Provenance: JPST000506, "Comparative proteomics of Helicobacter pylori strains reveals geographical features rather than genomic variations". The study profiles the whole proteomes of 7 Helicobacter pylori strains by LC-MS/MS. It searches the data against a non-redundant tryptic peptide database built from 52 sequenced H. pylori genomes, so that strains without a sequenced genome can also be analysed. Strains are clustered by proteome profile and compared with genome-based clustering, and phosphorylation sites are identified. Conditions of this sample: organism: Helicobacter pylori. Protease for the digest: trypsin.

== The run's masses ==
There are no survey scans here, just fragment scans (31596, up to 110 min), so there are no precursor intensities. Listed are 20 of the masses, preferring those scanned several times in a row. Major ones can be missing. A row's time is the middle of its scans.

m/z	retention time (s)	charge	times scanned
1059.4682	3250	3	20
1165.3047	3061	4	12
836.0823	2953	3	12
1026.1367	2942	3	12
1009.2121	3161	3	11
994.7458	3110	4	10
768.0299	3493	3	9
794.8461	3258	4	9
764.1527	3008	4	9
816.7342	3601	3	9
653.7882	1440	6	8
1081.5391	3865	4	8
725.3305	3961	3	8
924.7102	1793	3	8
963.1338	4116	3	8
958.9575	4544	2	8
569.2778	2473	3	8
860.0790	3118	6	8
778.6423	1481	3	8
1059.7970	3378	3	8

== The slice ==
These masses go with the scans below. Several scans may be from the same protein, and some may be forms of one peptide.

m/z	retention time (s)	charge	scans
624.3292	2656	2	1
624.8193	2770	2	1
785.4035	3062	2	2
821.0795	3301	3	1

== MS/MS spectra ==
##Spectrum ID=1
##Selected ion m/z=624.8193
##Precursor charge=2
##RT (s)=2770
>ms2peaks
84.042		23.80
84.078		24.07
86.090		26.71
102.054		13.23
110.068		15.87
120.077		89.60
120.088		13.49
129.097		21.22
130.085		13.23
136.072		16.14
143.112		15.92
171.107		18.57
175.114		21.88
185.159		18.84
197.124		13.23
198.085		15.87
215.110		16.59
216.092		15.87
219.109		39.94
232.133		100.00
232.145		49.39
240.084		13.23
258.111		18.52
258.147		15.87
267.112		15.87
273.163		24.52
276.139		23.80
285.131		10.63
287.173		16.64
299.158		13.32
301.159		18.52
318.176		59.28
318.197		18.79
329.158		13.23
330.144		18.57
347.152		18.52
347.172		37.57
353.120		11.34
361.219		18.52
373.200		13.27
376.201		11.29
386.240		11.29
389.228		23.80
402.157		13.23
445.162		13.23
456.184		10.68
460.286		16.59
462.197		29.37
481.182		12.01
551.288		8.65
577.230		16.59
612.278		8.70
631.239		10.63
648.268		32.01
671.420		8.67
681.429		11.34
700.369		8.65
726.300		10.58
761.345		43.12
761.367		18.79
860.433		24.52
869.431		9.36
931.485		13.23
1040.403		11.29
Best hit: GLFAVIADDN[Deamidated]GR
Estimated confidence: high
Source protein: Bifunctional DNA-directed RNA polymerase subunit beta-beta' (rpoBC, O25806)
What each peak is:
| m/z | ion |
|---|---|
| 143.11 | a2 |
| 171.11 | b2 |
| 175.11 | y1 |
| 215.11 | y2-NH3 |
| 232.15 | y2 |
| 318.18 | b3 |
| 329.16 | y3-H2O |
| 330.14 | y3-NH3 |
| 347.17 | y3 |
| 389.23 | b4 |
| 445.16 | y4-NH3 |
| 462.20 | y4 |
| 577.23 | y5 |
| 631.24 | y6-NH3 |
| 648.27 | y6 |
| 761.35 | y7 |
| 860.43 | y8 |
| 931.49 | y9 |

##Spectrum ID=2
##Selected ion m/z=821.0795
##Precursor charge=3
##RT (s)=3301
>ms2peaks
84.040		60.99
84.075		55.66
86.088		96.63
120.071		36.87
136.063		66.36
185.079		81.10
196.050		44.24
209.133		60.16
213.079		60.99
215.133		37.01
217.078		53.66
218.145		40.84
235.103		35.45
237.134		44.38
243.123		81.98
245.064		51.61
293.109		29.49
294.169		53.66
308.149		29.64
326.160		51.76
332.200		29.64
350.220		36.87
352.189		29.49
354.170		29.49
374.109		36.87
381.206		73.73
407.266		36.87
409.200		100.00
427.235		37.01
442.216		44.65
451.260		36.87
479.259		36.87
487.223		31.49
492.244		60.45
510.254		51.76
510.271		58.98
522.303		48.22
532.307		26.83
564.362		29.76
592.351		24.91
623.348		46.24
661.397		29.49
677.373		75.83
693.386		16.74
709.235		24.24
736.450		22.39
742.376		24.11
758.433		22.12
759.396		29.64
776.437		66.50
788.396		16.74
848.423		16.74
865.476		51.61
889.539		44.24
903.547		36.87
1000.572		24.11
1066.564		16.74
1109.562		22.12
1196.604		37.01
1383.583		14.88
Best hit: DPLTIHVLESC[Carbamidomethyl]SDEELLEYAK
Estimated confidence: high
Source protein: a variant or close relative of Bifunctional DNA-directed RNA polymerase subunit beta-beta' (rpoBC, O25806)
What each peak is:
| m/z | ion |
|---|---|
| 213.08 | b2 |
| 218.15 | y2 |
| 308.15 | b3-H2O |
| 326.16 | b3 |
| 350.22 | internal IHV |
| 381.21 | y3 |
| 409.20 | b4-H2O |
| 427.24 | b4 |
| 492.24 | y4-H2O |
| 510.25 | y4 |
| 522.30 | b5-H2O |
| 623.35 | y5 |
| 677.37 | b6 |
| 736.45 | y6 |
| 758.43 | b7-H2O |
| 776.44 | b7 |
| 848.42 | y7-NH3 |
| 865.48 | y7 |
| 889.54 | b8 |
| 1000.57 | b9-H2O |
| 1109.56 | y9 |
| 1196.60 | y10 |

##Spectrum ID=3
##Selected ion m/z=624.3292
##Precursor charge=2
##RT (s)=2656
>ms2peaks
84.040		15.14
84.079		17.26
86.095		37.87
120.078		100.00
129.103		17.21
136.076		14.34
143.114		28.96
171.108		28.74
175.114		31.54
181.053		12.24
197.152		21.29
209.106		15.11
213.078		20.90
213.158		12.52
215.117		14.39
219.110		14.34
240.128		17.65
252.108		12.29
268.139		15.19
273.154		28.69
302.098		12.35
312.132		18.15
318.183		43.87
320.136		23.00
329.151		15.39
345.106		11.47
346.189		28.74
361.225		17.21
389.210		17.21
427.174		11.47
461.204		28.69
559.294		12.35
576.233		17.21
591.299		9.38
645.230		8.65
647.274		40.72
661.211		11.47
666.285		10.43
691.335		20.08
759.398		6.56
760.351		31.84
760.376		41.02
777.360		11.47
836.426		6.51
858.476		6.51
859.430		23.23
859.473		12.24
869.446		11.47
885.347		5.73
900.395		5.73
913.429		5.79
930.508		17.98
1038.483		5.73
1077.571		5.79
Against scan 1, this peptide measures about 0.98 Da lighter. Recurring here: scan 1's b2, b3 and y1. Moved by the same mass: scan 1's y3 to 346.19, y4 to 461.20, y6 to 647.27, y7 to 760.35.
Best hit: GLFAVIADDNGR
Estimated confidence: high
Source protein: Bifunctional DNA-directed RNA polymerase subunit beta-beta' (rpoBC, O25806)
What each peak is:
| m/z | ion |
|---|---|
| 86.10 | L/I immonium |
| 120.08 | F immonium |
| 143.11 | a2 |
| 171.11 | b2 |
| 175.11 | y1 |
| 215.12 | y2-NH3 |
| 302.10 | internal ADD |
| 318.18 | b3 |
| 329.15 | y3-NH3 |
| 345.11 | internal DDN |
| 346.19 | y3 |
| 361.23 | a4 |
| 389.21 | b4 |
| 461.20 | y4 |
| 576.23 | y5 |
| 647.27 | y6 |
| 760.35 | y7 |
| 859.43 | y8 |
| 913.43 | y9-NH3 |
| 1077.57 | y10 |

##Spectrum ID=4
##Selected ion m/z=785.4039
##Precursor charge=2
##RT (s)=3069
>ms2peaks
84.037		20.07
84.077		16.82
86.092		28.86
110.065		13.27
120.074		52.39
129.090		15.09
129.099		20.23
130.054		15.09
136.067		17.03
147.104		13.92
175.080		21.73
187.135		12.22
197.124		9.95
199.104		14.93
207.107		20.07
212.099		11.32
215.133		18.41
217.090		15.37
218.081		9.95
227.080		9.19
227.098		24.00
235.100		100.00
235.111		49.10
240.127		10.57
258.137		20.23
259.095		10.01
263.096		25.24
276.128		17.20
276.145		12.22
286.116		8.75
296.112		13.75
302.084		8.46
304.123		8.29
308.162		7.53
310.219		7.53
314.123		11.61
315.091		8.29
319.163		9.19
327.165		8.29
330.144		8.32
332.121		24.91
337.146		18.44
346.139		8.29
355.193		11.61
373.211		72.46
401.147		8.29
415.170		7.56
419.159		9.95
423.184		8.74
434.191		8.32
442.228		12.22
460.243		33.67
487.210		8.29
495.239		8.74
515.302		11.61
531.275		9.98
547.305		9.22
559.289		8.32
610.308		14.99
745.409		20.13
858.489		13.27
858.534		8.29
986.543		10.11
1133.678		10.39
Best hit: DFSSFQLTLASPEK
Estimated confidence: high
Source protein: Bifunctional DNA-directed RNA polymerase subunit beta-beta' (rpoBC, O25806)
What each peak is:
| m/z | ion |
|---|---|
| 129.10 | y1-H2O |
| 235.11 | a2 |
| 258.14 | y2-H2O |
| 263.10 | b2 |
| 276.15 | y2 |
| 332.12 | b3-H2O |
| 355.19 | y3-H2O |
| 373.21 | y3 |
| 419.16 | b4-H2O |
| 442.23 | y4-H2O |
| 460.24 | y4 |
| 531.28 | y5 |
| 745.41 | y7 |
| 858.49 | y8 |
| 986.54 | y9 |

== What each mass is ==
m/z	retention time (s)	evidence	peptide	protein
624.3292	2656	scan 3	GLFAVIADDNGR	rpoBC
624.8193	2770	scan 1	GLFAVIADDN[Deamidated]GR	rpoBC
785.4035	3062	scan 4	DFSSFQLTLASPEK	rpoBC
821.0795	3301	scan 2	DPLTIHVLESC[Carbamidomethyl]SDEELLEYAK	a variant or close relative of rpoBC

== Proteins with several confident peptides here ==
- Scans 1, 2, 3 and 4: 3 peptides of Bifunctional DNA-directed RNA polymerase subunit beta-beta' (rpoBC, O25806) or of its close relatives.